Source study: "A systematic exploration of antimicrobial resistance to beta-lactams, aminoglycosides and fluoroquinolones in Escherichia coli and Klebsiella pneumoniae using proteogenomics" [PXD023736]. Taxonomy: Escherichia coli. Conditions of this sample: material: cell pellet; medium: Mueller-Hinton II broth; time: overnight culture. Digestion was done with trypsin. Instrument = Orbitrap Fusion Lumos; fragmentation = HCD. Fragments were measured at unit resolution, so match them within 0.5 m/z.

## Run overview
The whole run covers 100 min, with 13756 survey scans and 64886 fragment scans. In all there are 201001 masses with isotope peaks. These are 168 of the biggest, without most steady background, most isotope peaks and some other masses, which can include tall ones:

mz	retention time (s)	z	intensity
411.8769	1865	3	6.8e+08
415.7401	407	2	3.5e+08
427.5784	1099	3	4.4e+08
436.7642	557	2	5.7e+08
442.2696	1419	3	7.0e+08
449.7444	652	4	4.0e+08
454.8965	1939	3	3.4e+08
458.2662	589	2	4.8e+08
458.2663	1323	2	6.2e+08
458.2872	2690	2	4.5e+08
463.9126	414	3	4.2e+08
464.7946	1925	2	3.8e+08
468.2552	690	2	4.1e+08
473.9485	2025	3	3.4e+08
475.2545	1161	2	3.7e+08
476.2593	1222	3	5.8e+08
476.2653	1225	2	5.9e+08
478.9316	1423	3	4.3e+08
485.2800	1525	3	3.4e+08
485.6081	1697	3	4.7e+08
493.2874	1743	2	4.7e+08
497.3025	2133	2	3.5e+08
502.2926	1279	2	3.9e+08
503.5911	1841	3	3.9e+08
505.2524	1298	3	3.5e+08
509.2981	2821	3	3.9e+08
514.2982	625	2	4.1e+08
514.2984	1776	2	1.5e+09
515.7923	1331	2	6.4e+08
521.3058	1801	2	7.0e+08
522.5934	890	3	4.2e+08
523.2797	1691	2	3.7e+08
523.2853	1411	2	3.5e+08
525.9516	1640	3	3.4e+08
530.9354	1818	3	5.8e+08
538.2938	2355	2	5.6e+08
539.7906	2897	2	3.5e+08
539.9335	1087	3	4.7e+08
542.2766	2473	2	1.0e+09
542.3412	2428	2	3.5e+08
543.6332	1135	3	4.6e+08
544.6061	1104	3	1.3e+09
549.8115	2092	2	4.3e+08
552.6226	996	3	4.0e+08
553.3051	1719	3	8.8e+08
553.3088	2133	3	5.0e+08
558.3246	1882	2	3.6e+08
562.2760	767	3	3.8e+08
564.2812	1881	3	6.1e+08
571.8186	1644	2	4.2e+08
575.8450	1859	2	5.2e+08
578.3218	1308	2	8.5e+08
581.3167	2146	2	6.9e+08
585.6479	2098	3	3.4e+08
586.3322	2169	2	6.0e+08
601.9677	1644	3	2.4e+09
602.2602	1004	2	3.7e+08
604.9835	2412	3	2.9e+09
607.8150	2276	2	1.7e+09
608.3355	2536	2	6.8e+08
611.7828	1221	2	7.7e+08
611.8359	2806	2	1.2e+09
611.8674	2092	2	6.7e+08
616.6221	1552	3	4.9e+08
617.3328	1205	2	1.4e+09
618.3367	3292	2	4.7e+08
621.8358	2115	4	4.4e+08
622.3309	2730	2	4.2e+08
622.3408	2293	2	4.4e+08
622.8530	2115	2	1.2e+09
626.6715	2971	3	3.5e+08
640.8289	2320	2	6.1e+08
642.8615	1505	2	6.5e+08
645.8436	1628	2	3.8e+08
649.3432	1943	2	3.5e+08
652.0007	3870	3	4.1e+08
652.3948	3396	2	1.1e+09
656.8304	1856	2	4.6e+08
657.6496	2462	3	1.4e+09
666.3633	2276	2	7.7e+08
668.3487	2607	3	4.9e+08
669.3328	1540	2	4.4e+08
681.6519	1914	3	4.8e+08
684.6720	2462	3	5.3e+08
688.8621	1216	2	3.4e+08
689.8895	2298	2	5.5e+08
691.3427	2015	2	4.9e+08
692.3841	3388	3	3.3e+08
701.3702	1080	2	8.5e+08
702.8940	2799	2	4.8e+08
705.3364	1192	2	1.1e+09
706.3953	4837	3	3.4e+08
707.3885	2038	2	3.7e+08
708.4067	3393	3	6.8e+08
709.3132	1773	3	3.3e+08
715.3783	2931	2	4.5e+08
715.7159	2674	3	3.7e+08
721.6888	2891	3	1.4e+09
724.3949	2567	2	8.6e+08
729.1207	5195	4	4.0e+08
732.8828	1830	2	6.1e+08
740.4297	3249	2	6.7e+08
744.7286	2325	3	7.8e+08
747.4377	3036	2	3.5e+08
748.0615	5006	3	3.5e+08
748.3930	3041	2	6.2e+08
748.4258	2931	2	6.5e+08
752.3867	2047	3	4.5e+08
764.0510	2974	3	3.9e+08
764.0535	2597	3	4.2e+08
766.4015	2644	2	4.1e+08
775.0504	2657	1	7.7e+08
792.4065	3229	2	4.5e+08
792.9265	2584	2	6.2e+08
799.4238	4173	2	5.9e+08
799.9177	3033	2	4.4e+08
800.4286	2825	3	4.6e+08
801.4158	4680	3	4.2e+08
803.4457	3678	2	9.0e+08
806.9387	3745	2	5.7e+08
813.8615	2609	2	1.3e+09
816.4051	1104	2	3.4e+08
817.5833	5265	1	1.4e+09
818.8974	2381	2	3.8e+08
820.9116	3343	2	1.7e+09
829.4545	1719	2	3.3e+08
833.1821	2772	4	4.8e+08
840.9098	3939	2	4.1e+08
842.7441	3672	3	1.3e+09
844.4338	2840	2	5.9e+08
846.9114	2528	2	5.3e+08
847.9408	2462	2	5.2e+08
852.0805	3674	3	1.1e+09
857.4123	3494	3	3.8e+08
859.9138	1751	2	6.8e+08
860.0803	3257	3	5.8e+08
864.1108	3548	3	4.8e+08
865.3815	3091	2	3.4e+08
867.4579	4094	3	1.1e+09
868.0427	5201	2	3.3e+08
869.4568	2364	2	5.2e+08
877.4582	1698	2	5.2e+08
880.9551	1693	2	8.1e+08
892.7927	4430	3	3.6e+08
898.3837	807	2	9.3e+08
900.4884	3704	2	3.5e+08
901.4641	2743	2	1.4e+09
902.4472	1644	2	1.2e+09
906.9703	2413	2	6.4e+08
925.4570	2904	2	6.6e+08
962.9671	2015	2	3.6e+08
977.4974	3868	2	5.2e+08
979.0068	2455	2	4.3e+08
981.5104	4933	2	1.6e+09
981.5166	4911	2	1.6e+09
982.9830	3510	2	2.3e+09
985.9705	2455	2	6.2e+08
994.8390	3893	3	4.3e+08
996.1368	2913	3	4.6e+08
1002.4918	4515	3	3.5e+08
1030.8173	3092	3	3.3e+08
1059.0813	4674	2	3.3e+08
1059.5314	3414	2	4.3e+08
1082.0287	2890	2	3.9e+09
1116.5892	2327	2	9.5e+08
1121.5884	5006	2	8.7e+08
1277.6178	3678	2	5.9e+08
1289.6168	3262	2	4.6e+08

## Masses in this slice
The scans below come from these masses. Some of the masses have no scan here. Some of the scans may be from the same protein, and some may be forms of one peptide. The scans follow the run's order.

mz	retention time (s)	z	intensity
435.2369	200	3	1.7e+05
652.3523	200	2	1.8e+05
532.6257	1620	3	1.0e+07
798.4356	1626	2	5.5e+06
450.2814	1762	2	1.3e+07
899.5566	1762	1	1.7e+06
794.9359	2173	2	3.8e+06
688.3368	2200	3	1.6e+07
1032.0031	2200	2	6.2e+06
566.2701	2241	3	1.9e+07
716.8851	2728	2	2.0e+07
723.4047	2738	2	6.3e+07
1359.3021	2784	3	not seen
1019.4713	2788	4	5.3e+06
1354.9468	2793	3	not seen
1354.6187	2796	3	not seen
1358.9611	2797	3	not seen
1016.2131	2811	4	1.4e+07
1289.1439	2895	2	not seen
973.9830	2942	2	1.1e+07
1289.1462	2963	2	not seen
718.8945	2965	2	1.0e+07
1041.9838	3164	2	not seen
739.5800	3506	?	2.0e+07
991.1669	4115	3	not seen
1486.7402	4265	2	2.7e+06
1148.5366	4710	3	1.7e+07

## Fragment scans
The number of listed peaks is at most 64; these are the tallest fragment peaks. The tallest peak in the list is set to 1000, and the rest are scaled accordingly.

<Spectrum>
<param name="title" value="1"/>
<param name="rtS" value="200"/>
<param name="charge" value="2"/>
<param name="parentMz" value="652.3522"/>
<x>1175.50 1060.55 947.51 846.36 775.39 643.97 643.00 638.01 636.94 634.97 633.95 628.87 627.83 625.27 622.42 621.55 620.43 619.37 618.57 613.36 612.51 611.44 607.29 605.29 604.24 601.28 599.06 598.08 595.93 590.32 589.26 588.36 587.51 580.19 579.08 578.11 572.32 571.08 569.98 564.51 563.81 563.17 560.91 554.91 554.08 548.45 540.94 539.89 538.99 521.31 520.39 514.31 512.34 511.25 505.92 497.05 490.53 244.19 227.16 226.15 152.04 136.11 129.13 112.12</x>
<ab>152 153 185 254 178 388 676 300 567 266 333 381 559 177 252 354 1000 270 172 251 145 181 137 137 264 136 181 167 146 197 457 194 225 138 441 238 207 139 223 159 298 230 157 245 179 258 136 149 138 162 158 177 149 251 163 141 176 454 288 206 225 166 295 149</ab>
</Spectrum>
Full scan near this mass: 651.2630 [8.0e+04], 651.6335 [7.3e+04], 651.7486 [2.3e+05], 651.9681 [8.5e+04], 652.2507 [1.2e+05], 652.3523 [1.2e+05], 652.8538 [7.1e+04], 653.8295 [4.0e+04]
Best match: KDLTAADGQTRK [99%]
Source protein: Chaperedoxin (cnoX, P77395)
What each peak is:
129.13: y1-H2O
226.15: b2-H2O
227.16: b2-NH3
244.19: b2
511.25: b5-H2O
514.31: y4-H2O
572.32: y5-NH3 or a6
589.26: y5
590.32: y5 13C
643.00: parent-H2O^2
775.39: y7
846.36: y8
947.51: y9
1060.55: y10
1175.50: y11

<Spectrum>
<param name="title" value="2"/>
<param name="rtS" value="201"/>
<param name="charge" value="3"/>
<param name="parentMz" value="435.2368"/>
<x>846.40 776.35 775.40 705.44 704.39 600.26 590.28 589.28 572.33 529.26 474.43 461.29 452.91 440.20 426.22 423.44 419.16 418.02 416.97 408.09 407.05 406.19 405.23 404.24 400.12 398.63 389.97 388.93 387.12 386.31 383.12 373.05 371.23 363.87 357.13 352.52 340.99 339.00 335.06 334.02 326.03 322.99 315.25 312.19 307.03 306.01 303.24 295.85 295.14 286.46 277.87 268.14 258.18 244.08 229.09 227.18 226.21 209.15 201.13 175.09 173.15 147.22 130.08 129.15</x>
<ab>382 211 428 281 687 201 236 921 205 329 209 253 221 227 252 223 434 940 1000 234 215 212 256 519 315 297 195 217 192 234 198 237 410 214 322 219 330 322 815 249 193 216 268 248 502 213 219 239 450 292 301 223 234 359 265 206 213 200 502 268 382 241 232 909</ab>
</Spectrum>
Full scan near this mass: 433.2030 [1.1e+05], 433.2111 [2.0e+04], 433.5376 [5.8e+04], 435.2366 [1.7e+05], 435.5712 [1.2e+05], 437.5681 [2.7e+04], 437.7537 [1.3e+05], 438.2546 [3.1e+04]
The same neutral mass as scan 1, in a different charge state and at about the same time. The peaks in common include that scan's b2, y5, y7 and y8.
Best match: KDLTAADGQTRK [99%]
Source protein: Chaperedoxin (cnoX, P77395)
What each peak is:
129.15: y1-H2O
147.22: y1
244.08: b2
295.14: y5^2
303.24: y2
357.13: b3
404.24: y3
440.20: b4-H2O
474.43: y9^2
529.26: b5
589.28: y5
590.28: y5 13C
600.26: b6
704.39: y6
705.44: y6 13C
775.40: y7
776.35: y7 13C
846.40: y8

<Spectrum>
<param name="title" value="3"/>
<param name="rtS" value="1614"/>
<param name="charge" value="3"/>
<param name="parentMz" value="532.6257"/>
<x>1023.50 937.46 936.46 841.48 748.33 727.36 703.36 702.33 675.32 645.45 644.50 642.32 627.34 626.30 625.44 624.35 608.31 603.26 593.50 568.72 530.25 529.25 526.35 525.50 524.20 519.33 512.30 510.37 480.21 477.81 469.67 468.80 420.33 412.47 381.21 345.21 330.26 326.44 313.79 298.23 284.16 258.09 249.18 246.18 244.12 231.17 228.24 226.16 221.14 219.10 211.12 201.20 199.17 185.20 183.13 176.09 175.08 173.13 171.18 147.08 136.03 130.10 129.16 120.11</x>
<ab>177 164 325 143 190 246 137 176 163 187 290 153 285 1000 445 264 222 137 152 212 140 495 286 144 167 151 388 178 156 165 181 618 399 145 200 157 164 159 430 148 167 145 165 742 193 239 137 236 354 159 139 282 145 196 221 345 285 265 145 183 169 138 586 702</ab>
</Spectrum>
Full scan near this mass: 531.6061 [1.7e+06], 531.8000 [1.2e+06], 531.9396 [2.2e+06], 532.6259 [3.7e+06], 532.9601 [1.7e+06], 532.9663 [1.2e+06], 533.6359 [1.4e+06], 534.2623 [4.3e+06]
Best match: DKTPLSLNTPPGEVK [99%]
Source protein: Phytase AppA (appA, P07102)
What each peak is:
129.16: y1-H2O
147.08: y1
173.13: b3^2
226.16: b2-H2O
244.12: b2
246.18: y2
313.79: y6^2
345.21: b3
477.81: y9^2
512.30: y10-H2O^2 or y5-NH3
529.25: y5
530.25: y5 13C
608.31: y6-H2O
624.35: b6-H2O
626.30: y6
627.34: y6 13C
642.32: b6
727.36: y7
841.48: y8

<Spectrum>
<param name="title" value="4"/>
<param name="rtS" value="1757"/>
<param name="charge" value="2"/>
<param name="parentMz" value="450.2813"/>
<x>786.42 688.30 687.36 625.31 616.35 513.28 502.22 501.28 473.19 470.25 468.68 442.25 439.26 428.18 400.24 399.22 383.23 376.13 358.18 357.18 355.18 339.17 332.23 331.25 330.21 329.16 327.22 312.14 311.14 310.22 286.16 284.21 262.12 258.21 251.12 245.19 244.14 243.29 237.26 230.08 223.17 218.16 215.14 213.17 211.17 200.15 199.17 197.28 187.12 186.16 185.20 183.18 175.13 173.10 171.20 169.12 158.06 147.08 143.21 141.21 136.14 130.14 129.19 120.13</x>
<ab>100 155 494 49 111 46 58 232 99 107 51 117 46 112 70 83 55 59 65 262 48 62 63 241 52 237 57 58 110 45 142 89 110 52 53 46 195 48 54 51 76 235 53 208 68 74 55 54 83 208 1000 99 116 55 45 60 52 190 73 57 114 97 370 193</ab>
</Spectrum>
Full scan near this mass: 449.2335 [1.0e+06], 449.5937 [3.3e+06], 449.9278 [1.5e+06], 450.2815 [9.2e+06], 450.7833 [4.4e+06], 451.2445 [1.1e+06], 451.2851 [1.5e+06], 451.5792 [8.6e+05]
Best match: LVADGLLAK [99%]
Source protein: Phytase AppA (appA, P07102)
What each peak is:
129.19: y1-H2O
147.08: y1
185.20: a2
200.15: y2-H2O
213.17: b2
218.16: y2
251.12: y5^2
284.21: b3
331.25: y3
399.22: b4
428.18: a5
501.28: y5
502.22: y5 13C
616.35: y6
687.36: y7
688.30: y7 13C
786.42: y8

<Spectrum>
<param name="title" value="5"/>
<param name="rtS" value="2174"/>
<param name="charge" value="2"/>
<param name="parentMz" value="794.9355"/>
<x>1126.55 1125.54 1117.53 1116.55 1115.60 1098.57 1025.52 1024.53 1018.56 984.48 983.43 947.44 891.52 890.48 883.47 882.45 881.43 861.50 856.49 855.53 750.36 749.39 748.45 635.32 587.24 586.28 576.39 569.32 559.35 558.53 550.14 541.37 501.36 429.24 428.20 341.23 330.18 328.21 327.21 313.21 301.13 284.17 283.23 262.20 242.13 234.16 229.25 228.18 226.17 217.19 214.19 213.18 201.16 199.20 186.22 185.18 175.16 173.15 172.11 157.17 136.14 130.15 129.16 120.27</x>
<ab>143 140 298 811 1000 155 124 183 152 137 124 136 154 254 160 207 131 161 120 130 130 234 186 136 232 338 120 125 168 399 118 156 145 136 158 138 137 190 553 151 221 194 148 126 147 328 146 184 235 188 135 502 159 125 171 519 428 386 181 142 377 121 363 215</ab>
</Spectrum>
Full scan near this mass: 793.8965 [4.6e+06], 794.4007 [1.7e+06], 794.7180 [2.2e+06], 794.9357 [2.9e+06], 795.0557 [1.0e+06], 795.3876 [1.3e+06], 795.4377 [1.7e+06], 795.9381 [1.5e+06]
Best match: VLNFPQSNLC[+57.0215]LKR [99%]
Source protein: Phytase AppA (appA, P07102)
What each peak is:
157.17: y1-H2O
175.16: y1
185.18: a2
213.18: b2
327.21: b3
558.53: y9^2
576.39: y4
882.45: b8-H2O
890.48: y7
891.52: y7 13C
1018.56: y8
1098.57: y9-NH3
1115.60: y9
1116.55: y9 13C

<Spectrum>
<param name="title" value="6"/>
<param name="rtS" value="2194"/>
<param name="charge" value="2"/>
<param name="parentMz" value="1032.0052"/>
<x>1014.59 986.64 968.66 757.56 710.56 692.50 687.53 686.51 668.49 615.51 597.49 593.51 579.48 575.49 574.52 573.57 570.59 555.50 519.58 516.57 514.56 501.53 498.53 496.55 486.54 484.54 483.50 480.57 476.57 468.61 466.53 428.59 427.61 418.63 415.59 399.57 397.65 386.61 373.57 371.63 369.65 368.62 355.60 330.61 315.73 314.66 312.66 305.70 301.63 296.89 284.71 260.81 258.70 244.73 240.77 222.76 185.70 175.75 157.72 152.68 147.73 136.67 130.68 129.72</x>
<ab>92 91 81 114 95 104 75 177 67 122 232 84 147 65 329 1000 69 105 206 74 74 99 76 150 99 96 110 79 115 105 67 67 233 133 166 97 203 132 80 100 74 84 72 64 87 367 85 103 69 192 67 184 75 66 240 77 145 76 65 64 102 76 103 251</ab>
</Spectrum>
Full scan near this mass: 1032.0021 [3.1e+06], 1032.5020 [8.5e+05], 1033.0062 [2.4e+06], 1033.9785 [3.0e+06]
Best match: EKQDESC[+57.0215]SLTQALPSELK [90%]
Source protein: Phytase AppA (appA, P07102)
What each peak is:
386.61: b3
476.57: y4
483.50: b4-H2O
501.53: b4
555.50: y5-H2O
573.57: y5
574.52: y5 13C
668.49: y6-H2O
686.51: y6
687.53: y6 13C
757.56: y7
968.66: y9-H2O
986.64: y9

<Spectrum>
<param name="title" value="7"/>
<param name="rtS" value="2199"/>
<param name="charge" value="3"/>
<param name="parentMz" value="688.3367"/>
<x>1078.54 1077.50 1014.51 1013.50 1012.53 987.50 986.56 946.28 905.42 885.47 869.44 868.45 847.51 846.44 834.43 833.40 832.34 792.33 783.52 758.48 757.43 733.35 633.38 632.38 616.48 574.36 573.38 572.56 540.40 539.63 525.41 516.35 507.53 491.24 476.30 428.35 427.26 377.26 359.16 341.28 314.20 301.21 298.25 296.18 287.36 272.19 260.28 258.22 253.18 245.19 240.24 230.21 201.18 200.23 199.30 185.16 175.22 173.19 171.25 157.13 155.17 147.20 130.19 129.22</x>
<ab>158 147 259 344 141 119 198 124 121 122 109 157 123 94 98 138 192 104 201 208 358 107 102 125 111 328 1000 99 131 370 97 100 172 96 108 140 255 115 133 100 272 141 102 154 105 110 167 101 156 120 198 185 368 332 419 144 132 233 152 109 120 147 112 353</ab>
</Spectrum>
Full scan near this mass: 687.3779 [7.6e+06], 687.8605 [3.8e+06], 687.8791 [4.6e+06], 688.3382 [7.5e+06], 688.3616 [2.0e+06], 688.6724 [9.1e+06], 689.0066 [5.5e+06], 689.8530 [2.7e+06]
The same neutral mass as scan 6, at another charge and at about the same time. Shared peaks include that scan's y4, y5, y7 and y9.
Best match: EKQDESC[+57.0215]SLTQALPSELK [99%]
Source protein: Phytase AppA (appA, P07102)
What each peak is:
129.22: y1-H2O
147.20: y1
230.21: a2
240.24: b2-H2O
258.22: b2
260.28: y2
287.36: y5^2
359.16: b6^2
476.30: y4
539.63: b9^2
573.38: y5
574.36: y5 13C
757.43: y7
758.48: y7 13C
868.45: y8-NH3
869.44: y8-NH3 13C
885.47: y8
986.56: y9
987.50: y9 13C
1077.50: b9

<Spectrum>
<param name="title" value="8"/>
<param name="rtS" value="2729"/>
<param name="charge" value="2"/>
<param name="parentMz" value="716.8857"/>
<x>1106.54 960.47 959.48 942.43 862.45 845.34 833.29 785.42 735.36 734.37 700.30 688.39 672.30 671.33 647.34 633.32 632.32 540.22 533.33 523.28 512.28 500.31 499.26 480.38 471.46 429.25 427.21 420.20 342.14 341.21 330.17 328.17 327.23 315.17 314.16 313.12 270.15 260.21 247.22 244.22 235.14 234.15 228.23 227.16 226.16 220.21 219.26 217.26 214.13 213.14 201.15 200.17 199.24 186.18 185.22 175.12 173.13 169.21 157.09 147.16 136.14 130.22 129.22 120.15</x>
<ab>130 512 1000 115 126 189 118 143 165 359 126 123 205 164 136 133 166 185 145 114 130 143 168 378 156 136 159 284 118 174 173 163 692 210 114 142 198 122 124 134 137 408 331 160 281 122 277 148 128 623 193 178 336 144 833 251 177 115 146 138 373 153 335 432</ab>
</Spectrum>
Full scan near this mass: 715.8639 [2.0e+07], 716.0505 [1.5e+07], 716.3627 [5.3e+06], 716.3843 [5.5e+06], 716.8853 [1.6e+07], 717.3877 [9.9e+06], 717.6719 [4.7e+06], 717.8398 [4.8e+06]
Relative to scan 5, this peptide measures about 156.10 Da lighter. Recurring here: that scan's b2 and b3. Moved by the same mass, divided by the ion's charge: that scan's y4 to 420.20 (y3 here), y7 to 734.37 (y6 here), y8 to 862.45 (y7 here), y9 to 959.48 (y8 here), y9^2 to 480.38 (y8^2 here).
Best match: VLNFPQSNLC[+57.0215]LK [99%]
Source protein: Phytase AppA (appA, P07102)
What each peak is:
120.15: immonium F
147.16: y1
185.22: a2
213.14: b2
260.21: y2
327.23: b3
420.20: y3
480.38: y8^2
533.33: y4
647.34: y5
671.33: a6
734.37: y6
735.36: y6 13C
862.45: y7
942.43: y8-NH3
959.48: y8
960.47: y8 13C
1106.54: y9

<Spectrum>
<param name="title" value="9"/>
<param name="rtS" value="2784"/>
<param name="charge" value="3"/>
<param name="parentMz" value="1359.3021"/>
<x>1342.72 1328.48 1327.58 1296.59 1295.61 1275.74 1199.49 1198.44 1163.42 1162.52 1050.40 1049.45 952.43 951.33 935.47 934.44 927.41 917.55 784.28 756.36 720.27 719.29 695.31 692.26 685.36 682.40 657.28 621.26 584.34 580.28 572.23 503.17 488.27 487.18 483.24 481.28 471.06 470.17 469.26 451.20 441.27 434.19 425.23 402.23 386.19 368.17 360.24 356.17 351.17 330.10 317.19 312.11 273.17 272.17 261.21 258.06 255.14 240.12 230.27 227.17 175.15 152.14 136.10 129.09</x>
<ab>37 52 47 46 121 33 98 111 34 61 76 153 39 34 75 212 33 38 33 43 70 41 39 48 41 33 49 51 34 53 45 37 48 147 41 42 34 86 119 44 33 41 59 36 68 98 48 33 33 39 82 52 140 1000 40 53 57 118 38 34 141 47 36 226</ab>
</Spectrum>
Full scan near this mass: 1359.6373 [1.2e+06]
Best match: EQKTPEGQAPEEIIM[+15.9949]DQHEEIEAVEPEASAEQVDPR picked at isotope +1 [85%]
Source protein: Protein GrpE (grpE, Q7ABI1)
What each peak is:
175.15: y1
240.12: b2-H2O
255.14: y2-NH3
258.06: b2
272.17: y2
368.17: b3-H2O
386.19: b3
451.20: y8^2
469.26: b4-H2O or y4-NH3
487.18: b4
488.27: b4 13C
584.34: b5
685.36: a6
695.31: b6-H2O
719.29: b13^2
951.33: b9-H2O
952.43: b9-NH3
1049.45: b10-NH3
1050.40: b10-NH3 13C
1198.44: y11
1199.49: y11 13C
1327.58: y12

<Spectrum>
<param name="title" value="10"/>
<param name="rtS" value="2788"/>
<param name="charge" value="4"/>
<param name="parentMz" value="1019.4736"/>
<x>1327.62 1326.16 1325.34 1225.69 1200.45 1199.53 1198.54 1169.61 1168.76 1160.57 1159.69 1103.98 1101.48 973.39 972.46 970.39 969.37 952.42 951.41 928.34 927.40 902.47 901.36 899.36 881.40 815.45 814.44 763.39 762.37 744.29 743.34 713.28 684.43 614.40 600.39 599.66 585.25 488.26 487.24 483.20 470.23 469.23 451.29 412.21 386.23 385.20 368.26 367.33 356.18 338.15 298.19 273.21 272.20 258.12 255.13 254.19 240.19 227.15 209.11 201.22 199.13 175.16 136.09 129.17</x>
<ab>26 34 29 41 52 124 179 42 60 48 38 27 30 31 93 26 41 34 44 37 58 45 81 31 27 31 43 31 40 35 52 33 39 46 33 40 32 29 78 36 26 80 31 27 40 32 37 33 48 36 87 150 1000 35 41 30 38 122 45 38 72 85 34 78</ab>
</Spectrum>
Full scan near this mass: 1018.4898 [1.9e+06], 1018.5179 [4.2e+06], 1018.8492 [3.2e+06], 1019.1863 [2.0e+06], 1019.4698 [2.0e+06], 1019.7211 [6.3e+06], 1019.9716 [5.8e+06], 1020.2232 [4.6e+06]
Best match: EQKTPEGQAPEEIIM[+15.9949]DQHEEIEAVEPEASAEQVDPR [99%]
Source protein: Protein GrpE (grpE, Q7ABI1)
What each peak is:
175.16: y1
254.19: y2-H2O
255.13: y2-NH3
258.12: b2
272.20: y2
368.26: b3-H2O
386.23: b3
451.29: y8^2
487.24: b4
488.26: b4 13C
614.40: y5
713.28: b6
743.34: y6
814.44: y7
881.40: b8-NH3
901.36: y8
902.47: y8 13C
951.41: b9-H2O
969.37: b9
970.39: b9 13C
972.46: y9
973.39: y9 13C
1101.48: y10
1103.98: b19^2
1168.76: b20^2
1198.54: y11
1199.53: y11 13C
1327.62: y12

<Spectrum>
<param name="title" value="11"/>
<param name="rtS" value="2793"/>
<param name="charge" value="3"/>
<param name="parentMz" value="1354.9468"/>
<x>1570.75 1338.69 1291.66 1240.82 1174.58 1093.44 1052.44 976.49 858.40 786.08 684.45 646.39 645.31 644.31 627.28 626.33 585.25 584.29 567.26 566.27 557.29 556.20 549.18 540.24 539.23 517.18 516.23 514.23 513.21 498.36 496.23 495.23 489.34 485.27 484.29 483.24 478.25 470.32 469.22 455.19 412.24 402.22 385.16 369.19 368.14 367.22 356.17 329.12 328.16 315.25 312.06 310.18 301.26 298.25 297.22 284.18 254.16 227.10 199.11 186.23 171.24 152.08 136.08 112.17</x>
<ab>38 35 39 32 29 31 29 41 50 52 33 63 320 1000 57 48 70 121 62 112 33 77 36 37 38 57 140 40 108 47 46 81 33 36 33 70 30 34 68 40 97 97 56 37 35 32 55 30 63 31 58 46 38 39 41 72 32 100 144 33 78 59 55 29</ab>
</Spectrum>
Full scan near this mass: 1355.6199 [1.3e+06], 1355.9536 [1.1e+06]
Best match: TPEGQAPEEIIM[+15.9949]DQ[+0.9840]HEEIEAVEPEASAEQVDPRDEK [40%]; else TPEGQAPEEIIM[+15.9949]DQHEEIEAVEPEASAEQVDPRDEK picked at isotope +1 [40%]
Deamidation and a 13C precursor both add about 1 Da.
Source protein: Protein GrpE (grpE, Q7ABI1), if the peptide is right
What each peak is, taking the likeliest candidate:
199.11: b2
310.18: b3-H2O
328.16: b3
367.22: b4-H2O
385.16: b4
495.23: b5-H2O
513.21: b5
514.23: b5 13C
566.27: b6-H2O
584.29: b6
626.33: y5-H2O
627.28: y5-NH3
644.31: y5
645.31: y5 13C
858.40: y7
976.49: b17^2
1052.44: b10
1570.75: y14

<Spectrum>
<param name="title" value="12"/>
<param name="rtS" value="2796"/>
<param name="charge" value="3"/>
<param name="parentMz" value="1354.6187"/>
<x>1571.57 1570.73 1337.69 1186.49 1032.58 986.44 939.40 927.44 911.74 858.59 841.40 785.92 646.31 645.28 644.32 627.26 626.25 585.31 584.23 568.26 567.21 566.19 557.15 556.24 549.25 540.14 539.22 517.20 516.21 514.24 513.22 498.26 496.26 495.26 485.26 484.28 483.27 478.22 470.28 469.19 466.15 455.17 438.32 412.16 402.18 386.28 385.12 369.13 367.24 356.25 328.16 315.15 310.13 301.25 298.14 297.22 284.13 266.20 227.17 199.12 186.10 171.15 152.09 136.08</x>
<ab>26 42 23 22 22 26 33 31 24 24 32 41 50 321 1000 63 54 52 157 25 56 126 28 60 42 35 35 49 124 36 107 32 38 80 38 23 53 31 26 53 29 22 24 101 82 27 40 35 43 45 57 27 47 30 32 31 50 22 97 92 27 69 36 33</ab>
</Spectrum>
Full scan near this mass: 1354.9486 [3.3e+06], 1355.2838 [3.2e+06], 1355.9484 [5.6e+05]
Best match: TPEGQAPEEIIM[+15.9949]DQHEEIEAVEPEASAEQVDPRDEK [90%]
Source protein: Protein GrpE (grpE, Q7ABI1)
What each peak is:
171.15: a2
199.12: b2
310.13: b3-H2O
328.16: b3
367.24: b4-H2O
385.12: b4
495.26: b5-H2O
513.22: b5
514.24: b5 13C
556.24: a6
566.19: b6-H2O
584.23: b6
585.31: b6 13C
626.25: y5-H2O
627.26: y5-NH3
644.32: y5
645.28: y5 13C
785.92: y14^2
841.40: y7-NH3
939.40: b9
986.44: y8
1032.58: b18^2
1186.49: y10
1570.73: y14
1571.57: y14 13C

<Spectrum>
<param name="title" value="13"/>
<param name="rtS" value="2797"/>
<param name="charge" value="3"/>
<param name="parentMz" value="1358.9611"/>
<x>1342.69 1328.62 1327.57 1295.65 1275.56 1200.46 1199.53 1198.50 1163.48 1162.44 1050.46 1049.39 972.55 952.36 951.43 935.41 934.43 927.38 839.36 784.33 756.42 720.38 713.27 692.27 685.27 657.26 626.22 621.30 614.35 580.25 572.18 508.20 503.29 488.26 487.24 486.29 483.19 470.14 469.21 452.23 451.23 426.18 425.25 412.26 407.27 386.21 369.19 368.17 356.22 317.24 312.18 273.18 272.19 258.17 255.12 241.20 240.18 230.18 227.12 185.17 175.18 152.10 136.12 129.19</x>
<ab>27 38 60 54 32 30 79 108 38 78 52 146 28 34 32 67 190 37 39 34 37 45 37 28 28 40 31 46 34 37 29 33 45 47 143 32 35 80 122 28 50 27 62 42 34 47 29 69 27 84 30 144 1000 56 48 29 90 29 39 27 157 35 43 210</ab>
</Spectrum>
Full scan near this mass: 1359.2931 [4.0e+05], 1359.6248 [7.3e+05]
Same neutral mass as scan 10, in a different charge state and at about the same time. Shared peaks include scan 10's b6, y1, y2, y5, y8^2, y9, y11 and y12.
Best match: EQKTPEGQAPEEIIM[+15.9949]DQHEEIEAVEPEASAEQVDPR [90%]
Source protein: Protein GrpE (grpE, Q7ABI1)
What each peak is:
175.18: y1
230.18: a2
240.18: b2-H2O
255.12: y2-NH3
258.17: b2
272.19: y2
368.17: b3-H2O
386.21: b3
451.23: y8^2
469.21: b4-H2O or y4-NH3
486.29: y4
487.24: b4
488.26: b4 13C
614.35: y5
713.27: b6
951.43: b9-H2O
972.55: y9
1049.39: b10-NH3
1050.46: b10-NH3 13C
1198.50: y11
1199.53: y11 13C
1327.57: y12
1328.62: y12 13C

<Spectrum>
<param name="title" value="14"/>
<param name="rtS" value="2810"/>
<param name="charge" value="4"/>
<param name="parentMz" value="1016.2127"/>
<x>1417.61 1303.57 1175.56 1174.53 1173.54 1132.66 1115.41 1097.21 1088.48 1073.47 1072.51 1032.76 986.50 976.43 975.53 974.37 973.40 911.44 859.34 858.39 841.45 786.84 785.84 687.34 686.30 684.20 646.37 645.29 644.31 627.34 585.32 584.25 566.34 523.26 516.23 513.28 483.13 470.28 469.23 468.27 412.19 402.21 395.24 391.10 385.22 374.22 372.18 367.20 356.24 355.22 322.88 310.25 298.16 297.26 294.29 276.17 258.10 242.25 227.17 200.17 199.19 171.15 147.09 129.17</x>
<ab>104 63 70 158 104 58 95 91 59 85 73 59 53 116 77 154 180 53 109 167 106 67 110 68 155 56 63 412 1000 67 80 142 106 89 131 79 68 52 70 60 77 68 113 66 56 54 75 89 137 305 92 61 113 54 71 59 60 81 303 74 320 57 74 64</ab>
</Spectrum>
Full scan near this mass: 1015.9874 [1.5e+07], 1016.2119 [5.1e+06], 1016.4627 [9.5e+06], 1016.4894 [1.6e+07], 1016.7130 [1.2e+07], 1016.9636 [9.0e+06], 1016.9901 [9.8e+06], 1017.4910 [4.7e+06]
The same neutral mass as scan 12, at another charge and at about the same time. Shared peaks include scan 12's b2, b4, b5, b6, y5, y8 and y14^2.
Best match: TPEGQAPEEIIM[+15.9949]DQHEEIEAVEPEASAEQVDPRDEK [90%]
Source protein: Protein GrpE (grpE, Q7ABI1)
What each peak is:
129.17: y1-H2O
147.09: y1
171.15: a2
199.19: b2
258.10: y2-H2O
276.17: y2
322.88: y5^2
367.20: b4-H2O
374.22: y3-NH3
385.22: b4
391.10: y3
513.28: b5
584.25: b6
627.34: y5-NH3
644.31: y5
645.29: y5 13C
785.84: y14^2
841.45: y7-NH3 or y15-H2O^2
858.39: y7
859.34: y7 13C
986.50: y8
1097.21: b19^2
1115.41: y9
1132.66: b20^2

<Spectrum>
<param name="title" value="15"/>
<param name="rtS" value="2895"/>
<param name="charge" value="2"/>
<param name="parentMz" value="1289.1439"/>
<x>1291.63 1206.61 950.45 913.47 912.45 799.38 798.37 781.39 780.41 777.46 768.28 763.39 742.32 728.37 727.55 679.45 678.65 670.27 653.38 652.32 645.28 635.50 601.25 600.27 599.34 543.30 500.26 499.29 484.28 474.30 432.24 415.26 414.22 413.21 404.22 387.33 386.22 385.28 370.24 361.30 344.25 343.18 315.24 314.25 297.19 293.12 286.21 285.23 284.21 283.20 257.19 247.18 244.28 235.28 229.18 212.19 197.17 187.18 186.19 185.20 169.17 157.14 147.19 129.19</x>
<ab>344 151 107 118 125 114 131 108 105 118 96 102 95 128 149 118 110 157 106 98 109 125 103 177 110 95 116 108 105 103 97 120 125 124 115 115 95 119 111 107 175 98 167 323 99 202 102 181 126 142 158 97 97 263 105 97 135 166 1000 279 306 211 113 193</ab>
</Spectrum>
Best match: ALEVADKANPDM[+15.9949]SAM[+15.9949]VEGIELTLK [99%]
Source protein: Protein GrpE (grpE, Q7ABI1)
What each peak is:
129.19: y1-H2O
147.19: y1
157.14: a2
185.20: b2
314.25: b3
344.25: y3-NH3
361.30: y3
385.28: a4
413.21: b4
474.30: y4
484.28: b5
599.34: b6
727.55: b7
780.41: b8-H2O
781.39: b8-NH3
798.37: b8
912.45: b9

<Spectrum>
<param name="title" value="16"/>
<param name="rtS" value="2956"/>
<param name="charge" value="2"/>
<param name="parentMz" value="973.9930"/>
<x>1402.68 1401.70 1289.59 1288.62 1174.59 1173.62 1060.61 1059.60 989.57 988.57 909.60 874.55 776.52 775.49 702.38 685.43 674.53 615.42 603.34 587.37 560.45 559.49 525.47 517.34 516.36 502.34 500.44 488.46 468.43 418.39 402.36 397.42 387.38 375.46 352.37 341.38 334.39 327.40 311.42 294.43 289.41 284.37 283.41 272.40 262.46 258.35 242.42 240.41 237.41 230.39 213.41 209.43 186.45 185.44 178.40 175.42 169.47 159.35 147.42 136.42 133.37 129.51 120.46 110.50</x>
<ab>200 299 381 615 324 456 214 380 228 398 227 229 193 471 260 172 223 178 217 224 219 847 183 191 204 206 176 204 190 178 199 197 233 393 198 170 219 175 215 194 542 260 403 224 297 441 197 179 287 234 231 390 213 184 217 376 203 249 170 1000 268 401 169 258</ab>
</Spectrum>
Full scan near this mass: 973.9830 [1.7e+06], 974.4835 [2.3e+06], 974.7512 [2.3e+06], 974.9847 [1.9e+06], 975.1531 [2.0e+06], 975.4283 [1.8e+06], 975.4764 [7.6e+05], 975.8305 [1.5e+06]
Best match: TGVC[+57.0215]QLDNANVTDAILSR [90%]
Source protein: Phytase AppA (appA, P07102)
What each peak is:
159.35: b2
175.42: y1
230.39: a3
240.41: b3-H2O
258.35: b3
262.46: y2
375.46: y3
418.39: b4
488.46: y4
559.49: y5
560.45: y5 13C
587.37: y11^2
674.53: y6
775.49: y7
776.52: y7 13C
874.55: y8
988.57: y9
989.57: y9 13C
1059.60: y10
1060.61: y10 13C
1173.62: y11
1174.59: y11 13C
1288.62: y12
1289.59: y12 13C
1401.70: y13
1402.68: y13 13C

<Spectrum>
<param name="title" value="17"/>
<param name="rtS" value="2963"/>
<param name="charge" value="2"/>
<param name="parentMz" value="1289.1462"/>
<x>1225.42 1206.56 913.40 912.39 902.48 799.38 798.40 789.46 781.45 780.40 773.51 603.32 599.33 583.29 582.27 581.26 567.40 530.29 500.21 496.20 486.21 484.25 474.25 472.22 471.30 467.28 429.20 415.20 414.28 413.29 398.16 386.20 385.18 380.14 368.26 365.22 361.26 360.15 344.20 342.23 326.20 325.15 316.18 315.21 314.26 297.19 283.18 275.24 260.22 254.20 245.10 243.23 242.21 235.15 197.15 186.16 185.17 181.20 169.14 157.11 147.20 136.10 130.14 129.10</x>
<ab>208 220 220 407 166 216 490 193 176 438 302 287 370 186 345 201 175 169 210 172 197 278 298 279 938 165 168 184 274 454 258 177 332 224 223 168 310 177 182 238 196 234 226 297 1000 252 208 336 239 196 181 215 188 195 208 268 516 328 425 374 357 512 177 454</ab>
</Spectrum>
Same precursor as scan 15. Recurring here: that scan's b4, b5, b6, b8, b9, y1, y3 and y4.
Best match: ALEVADKANPDM[+15.9949]SAM[+15.9949]VEGIELTLK [99%]
Source protein: Protein GrpE (grpE, Q7ABI1)
What each peak is:
129.10: y1-H2O
147.20: y1
157.11: a2
185.17: b2
242.21: y2-H2O
243.23: y2-NH3
260.22: y2
314.26: b3
344.20: y3-NH3
361.26: y3
413.29: b4
474.25: y4
484.25: b5
581.26: b6-H2O
599.33: b6
603.32: y5
773.51: y7
780.40: b8-H2O
798.40: b8
799.38: b8 13C
902.48: y8
912.39: b9
913.40: b9 13C

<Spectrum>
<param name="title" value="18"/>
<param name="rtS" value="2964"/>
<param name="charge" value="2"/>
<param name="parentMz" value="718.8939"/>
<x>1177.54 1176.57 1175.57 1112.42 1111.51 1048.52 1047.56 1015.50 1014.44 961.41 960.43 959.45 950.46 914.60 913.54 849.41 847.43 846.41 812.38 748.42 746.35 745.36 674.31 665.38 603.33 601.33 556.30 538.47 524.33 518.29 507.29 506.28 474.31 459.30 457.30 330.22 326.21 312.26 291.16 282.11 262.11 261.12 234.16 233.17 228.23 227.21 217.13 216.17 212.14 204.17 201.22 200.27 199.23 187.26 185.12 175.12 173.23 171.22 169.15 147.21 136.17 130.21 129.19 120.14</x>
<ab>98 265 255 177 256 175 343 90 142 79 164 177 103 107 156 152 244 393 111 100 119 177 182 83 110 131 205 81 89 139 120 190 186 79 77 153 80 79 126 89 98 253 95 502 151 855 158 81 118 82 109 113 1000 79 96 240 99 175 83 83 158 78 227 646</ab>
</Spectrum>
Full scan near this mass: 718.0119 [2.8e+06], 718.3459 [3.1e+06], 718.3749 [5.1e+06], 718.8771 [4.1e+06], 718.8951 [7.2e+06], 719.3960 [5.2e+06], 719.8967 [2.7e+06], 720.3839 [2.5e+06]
Best match: LLVPTTFM[+15.9949]NLSGK [99%]
Source protein: Peptidyl-tRNA hydrolase (pth, P0A7D3)
What each peak is:
120.14: immonium F
129.19: y1-H2O
147.21: y1
187.26: y2-NH3
199.23: a2
204.17: y2
227.21: b2
291.16: y3
326.21: b3
457.30: y8^2
506.28: b5-H2O
518.29: y5
524.33: b5
556.30: y10^2
665.38: y6
812.38: y7
913.54: y8
914.60: y8 13C
1014.44: y9
1111.51: y10
1112.42: y10 13C

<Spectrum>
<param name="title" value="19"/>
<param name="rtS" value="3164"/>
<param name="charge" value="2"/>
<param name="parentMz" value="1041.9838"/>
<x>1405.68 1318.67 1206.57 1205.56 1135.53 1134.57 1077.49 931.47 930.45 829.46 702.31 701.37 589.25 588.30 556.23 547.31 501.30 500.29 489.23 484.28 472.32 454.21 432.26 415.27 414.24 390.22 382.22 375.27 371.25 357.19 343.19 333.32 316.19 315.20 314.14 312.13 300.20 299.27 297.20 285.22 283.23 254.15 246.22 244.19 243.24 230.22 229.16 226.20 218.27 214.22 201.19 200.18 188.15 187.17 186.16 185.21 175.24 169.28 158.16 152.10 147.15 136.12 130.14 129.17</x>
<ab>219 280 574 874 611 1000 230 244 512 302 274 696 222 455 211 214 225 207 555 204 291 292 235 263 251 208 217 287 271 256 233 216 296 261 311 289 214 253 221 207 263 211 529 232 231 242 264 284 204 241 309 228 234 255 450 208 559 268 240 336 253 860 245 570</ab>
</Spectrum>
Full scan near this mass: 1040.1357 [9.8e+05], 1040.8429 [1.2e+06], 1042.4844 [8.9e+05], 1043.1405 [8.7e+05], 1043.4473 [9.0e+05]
Best match: NAQGM[+15.9949]C[+57.0215]SLAGFTQIVNEAR [99%]
Source protein: Phytase AppA (appA, P07102)
What each peak is:
158.16: a2 or y1-NH3
175.24: y1
186.16: b2
229.16: y2-NH3
246.22: y2
297.20: b3-NH3
314.14: b3
343.19: a4
357.19: y3-H2O
371.25: b4
375.27: y3
489.23: y4
500.29: b5-H2O
501.30: b5-NH3
588.30: y5
589.25: y5 13C
701.37: y6
702.31: y6 13C
829.46: y7
930.45: y8
931.47: y8 13C
1077.49: y9
1134.57: y10
1135.53: y10 13C
1205.56: y11
1206.57: y11 13C
1318.67: y12
1405.68: y13

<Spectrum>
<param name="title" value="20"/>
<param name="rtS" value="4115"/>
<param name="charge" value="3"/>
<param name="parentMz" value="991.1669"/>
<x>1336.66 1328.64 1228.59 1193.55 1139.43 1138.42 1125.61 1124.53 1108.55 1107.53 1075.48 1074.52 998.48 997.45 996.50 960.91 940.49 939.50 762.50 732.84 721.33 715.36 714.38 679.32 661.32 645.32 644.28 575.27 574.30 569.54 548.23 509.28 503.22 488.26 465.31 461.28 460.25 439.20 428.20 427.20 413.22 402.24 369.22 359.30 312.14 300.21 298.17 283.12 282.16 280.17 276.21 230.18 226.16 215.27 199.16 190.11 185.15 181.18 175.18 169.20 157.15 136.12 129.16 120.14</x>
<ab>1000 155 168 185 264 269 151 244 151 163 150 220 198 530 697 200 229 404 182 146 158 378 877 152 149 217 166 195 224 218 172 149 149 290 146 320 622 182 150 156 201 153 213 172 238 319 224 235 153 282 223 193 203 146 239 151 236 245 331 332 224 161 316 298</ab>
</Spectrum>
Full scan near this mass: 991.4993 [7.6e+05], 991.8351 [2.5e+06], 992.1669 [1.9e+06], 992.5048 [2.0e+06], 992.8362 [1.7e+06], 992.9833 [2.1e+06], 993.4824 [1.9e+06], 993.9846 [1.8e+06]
Best match: AIPTVYLFQNGQPVDGFQGPQPEEAIR [90%]
Source protein: Chaperedoxin (cnoX, P77395)
What each peak is:
120.14: immonium F
136.12: immonium Y
157.15: a2 or y1-H2O
175.18: y1
185.15: b2
282.16: b3
359.30: y3
488.26: y4
645.32: b6
714.38: y6
939.50: y8
940.49: y8 13C
996.50: y9
997.45: y9 13C
1107.53: y20^2 or y10-NH3
1124.53: y10
1125.61: y10 13C
1328.64: y12
1336.66: y24-H2O^2

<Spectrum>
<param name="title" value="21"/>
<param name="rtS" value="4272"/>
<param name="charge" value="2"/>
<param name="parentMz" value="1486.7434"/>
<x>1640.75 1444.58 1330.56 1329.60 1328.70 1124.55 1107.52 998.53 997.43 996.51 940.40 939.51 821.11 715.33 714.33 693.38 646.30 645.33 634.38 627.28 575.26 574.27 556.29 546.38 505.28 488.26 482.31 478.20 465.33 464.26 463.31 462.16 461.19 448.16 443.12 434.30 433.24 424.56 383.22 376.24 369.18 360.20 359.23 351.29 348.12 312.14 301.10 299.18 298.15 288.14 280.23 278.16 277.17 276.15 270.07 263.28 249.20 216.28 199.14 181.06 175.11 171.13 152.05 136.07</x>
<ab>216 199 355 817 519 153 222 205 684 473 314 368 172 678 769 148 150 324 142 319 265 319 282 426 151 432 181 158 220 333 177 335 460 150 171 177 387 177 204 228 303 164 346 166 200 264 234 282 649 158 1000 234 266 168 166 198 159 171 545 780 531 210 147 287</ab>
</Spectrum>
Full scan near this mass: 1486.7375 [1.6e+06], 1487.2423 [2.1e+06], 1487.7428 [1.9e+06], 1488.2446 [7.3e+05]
Best match: AIPTVYLFQN[+0.9840]GQPVDGFQGPQPEEAIR [25%]; else AIPTVYLFQNGQPVDGFQ[+0.9840]GPQPEEAIR [20%]
The site of the modification is ambiguous.
Source protein: Chaperedoxin (cnoX, P77395), if the peptide is right
What each peak is, taking the likeliest candidate:
136.07: immonium Y
175.11: y1
288.14: y2
359.23: y3
383.22: b4
464.26: b5-H2O
482.31: b5
488.26: y4
627.28: b6-H2O
645.33: b6
646.30: b6 13C
714.33: y6
939.51: y8
996.51: y9
1107.52: y10-NH3
1124.55: y10
1328.70: y12

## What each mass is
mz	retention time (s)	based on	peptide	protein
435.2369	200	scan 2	KDLTAADGQTRK	cnoX
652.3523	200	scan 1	KDLTAADGQTRK	cnoX
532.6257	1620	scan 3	DKTPLSLNTPPGEVK	appA
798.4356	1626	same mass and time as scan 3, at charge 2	DKTPLSLNTPPGEVK	appA
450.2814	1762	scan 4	LVADGLLAK	appA
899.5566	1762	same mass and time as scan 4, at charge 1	LVADGLLAK	appA
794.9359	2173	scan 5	VLNFPQSNLC[+57.0215]LKR	appA
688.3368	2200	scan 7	EKQDESC[+57.0215]SLTQALPSELK	appA
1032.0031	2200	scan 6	EKQDESC[+57.0215]SLTQALPSELK	appA
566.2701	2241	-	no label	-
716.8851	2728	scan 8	VLNFPQSNLC[+57.0215]LK	appA
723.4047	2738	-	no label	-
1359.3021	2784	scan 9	EQKTPEGQAPEEIIM[+15.9949]DQHEEIEAVEPEASAEQVDPR picked at isotope +1	grpE
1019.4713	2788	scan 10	EQKTPEGQAPEEIIM[+15.9949]DQHEEIEAVEPEASAEQVDPR	grpE
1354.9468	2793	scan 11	TPEGQAPEEIIM[+15.9949]DQ[+0.9840]HEEIEAVEPEASAEQVDPRDEK (only a guess)	grpE, if the peptide is right
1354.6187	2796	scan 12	TPEGQAPEEIIM[+15.9949]DQHEEIEAVEPEASAEQVDPRDEK	grpE
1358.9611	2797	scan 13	EQKTPEGQAPEEIIM[+15.9949]DQHEEIEAVEPEASAEQVDPR	grpE
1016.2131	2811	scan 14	TPEGQAPEEIIM[+15.9949]DQHEEIEAVEPEASAEQVDPRDEK	grpE
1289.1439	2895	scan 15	ALEVADKANPDM[+15.9949]SAM[+15.9949]VEGIELTLK	grpE
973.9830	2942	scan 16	TGVC[+57.0215]QLDNANVTDAILSR	appA
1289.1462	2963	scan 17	ALEVADKANPDM[+15.9949]SAM[+15.9949]VEGIELTLK	grpE
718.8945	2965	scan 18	LLVPTTFM[+15.9949]NLSGK	pth
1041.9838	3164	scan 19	NAQGM[+15.9949]C[+57.0215]SLAGFTQIVNEAR	appA
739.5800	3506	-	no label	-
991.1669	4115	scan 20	AIPTVYLFQNGQPVDGFQGPQPEEAIR	cnoX
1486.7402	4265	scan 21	AIPTVYLFQN[+0.9840]GQPVDGFQGPQPEEAIR (only a guess)	cnoX, if the peptide is right
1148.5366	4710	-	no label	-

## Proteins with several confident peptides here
- Scans 1, 2 and 20: 2 peptides of Chaperedoxin (cnoX, P77395). These scans cover residues 77-103 and 245-256 of its 284 residues. Scan 21 may belong here too.
- Scans 3, 4, 5, 6, 7, 8, 16 and 19: 7 peptides of Phytase AppA (appA, P07102). These scans cover residues 88-96, 152-169, 191-221, 384-398 and 408-426 of its 432 residues.
- Scans 9, 10, 12, 13, 14, 15 and 17: 3 peptides of Protein GrpE (grpE, Q7ABI1). These scans cover residues 5-43 and 105-128 of its 197 residues. Scan 11 may belong here too.